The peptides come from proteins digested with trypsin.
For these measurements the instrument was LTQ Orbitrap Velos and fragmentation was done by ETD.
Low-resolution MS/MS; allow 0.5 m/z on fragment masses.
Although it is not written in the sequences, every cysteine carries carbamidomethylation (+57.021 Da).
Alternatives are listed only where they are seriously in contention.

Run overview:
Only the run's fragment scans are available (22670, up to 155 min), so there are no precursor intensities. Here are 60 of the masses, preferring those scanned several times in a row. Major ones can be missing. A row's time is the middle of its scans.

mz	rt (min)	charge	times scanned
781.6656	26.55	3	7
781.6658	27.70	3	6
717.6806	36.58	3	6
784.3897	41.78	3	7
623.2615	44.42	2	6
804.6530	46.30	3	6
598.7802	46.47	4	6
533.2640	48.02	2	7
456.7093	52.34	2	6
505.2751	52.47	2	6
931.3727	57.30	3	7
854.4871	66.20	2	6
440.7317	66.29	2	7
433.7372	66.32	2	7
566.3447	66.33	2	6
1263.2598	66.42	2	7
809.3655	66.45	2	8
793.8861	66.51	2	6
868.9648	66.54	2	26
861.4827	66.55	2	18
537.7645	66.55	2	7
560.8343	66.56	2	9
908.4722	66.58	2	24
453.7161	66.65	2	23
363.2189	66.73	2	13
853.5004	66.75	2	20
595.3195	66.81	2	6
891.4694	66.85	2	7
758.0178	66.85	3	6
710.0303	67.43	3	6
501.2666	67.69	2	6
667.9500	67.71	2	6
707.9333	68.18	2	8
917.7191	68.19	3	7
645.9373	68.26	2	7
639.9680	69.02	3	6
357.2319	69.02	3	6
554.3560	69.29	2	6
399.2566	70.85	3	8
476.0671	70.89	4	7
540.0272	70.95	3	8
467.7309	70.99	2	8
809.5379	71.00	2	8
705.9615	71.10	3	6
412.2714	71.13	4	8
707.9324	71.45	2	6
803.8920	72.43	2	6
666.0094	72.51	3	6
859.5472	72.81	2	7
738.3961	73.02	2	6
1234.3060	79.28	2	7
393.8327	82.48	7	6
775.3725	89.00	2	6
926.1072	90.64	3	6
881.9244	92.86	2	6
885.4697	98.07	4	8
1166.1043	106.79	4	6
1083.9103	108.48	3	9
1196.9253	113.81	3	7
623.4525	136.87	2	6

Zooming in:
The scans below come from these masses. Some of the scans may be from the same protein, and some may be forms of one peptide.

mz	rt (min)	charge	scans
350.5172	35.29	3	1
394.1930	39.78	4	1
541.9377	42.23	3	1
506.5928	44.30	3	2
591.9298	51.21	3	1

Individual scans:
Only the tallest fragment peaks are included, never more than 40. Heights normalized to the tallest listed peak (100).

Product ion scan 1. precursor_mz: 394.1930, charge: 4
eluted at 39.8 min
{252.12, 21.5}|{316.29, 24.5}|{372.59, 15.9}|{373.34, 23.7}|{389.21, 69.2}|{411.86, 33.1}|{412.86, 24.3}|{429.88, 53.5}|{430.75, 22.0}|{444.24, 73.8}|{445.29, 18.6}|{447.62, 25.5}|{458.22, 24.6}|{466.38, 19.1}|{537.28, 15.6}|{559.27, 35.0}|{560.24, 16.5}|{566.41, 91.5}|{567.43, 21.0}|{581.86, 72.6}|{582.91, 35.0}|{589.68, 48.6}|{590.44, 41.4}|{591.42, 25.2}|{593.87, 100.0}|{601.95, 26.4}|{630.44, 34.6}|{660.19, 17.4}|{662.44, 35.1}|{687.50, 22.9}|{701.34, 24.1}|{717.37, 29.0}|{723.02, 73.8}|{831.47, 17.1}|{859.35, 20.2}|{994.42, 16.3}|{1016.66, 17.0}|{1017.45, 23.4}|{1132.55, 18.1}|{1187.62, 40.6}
Peak identities: z3 316.29; z5 444.24; z7 2+ 372.59; z8 2+ 429.88; z9 2+ 458.22; z11 2+ 537.28; z12 2+ 593.87; z13 2+ 662.44; c2 252.12; c3 389.21; c5 559.27; c7 717.37; c8 831.47; c9 994.42; c10 2+ 566.41; c12 2+ 630.44; c13 2+ 687.50; c14 2+ 723.02; c11 2+ or y12 2+ 601.95
Peptide candidates:
#1 YAHLGTGNYHAGNAK (prob. 99%)

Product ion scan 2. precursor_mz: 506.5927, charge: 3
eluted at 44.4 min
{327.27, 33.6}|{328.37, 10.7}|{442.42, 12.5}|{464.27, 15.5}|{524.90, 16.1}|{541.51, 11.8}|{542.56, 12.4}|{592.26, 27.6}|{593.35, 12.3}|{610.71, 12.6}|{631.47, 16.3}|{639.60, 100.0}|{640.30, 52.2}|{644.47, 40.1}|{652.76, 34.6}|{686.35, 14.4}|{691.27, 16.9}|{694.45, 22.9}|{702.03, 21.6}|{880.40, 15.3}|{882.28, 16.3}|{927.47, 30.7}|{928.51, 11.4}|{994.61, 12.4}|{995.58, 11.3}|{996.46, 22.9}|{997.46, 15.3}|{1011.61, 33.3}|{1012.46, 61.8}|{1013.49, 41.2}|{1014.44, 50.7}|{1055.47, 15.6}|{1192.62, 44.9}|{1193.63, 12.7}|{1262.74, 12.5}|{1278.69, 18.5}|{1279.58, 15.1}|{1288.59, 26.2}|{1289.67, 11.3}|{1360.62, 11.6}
Peak identities: z3 327.27; z4 464.27; z5 592.26; z6 691.27; z10 2+ 542.56; z12 2+ 644.47; z13 2+ 702.03; c6 686.35; c9 927.47; c10 1055.47; c11 1192.62; c13 1360.62
Peptide candidates:
#1 VDGM(+15.99)LHAAVQHAPR (prob. 99%)

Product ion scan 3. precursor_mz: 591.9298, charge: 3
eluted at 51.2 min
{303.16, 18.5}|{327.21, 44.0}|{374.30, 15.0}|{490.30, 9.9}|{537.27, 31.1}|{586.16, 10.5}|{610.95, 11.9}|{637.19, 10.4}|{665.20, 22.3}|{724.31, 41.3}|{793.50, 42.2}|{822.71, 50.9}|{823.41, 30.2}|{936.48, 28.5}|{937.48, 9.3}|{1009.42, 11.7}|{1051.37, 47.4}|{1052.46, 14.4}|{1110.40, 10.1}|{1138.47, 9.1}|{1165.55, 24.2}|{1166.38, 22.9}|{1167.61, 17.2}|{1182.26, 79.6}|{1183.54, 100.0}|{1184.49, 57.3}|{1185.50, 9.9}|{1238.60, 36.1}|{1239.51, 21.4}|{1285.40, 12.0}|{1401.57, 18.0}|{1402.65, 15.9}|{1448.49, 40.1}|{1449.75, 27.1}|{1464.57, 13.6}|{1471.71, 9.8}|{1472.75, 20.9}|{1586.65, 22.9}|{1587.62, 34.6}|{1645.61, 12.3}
Peak identities: z3 303.16; z4 374.30; z5 537.27; z6 665.20; z9 936.48; z10 1051.37; z11 1138.47; z13 1448.49; z14 2+ 793.50; c3 327.21; c4 490.30; c5 637.19; c6 724.31; c9 1009.42; c10 1110.40; c11 1238.60; c12 1401.57; c13 1472.75; c14 1587.62; c15 2+ 822.71
Peptide candidates:
#1 ATHYM(+15.99)SDVATQYADGK (prob. 99%)

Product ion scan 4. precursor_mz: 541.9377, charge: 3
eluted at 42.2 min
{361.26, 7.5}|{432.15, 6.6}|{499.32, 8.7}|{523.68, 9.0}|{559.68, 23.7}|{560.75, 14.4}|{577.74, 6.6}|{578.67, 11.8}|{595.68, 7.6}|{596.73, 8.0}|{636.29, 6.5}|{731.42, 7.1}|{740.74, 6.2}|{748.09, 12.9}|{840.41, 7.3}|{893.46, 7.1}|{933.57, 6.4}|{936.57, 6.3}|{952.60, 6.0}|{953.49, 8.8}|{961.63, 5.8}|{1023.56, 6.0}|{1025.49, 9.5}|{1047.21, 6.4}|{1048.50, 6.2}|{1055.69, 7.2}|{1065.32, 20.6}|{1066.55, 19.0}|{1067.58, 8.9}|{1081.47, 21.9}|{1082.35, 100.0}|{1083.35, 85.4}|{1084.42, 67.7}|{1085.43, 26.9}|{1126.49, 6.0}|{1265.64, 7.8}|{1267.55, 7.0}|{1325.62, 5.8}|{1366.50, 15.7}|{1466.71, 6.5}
Peak identities: z5 499.32; z6 636.29; z9 893.46; c3 361.26; c4 432.15; c10 1126.49; c14 1466.71
Peptide candidates:
#1 QNTAYHEAGHAIVGR (prob. 90%)

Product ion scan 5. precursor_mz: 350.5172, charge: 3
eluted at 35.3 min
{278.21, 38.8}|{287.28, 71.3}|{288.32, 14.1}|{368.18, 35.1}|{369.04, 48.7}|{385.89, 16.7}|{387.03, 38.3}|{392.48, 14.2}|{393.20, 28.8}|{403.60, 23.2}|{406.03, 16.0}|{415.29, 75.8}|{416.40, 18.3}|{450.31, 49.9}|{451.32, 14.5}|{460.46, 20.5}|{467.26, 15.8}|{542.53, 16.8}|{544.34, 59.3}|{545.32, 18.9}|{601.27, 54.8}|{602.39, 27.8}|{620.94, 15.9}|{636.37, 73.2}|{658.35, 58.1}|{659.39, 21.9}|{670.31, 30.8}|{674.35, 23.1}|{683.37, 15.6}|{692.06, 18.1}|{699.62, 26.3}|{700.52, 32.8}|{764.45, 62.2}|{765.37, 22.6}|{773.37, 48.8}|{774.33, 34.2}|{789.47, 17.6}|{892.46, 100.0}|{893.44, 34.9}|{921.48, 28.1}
Peak identities: z2 287.28; z3 415.29; z4 544.34; z5 601.27; z6 658.35; z7 773.37; z7 2+ 387.03; c2 278.21; c3 393.20; c4 450.31; c6 636.37; c7 764.45; c8 892.46
Peptide candidates:
#1 LFDGGEQKR (prob. 99%)

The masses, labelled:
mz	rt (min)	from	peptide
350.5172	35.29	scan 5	LFDGGEQKR
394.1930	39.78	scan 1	YAHLGTGNYHAGNAK
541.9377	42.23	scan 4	QNTAYHEAGHAIVGR
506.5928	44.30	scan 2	VDGM(+15.99)LHAAVQHAPR
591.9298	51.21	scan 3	ATHYM(+15.99)SDVATQYADGK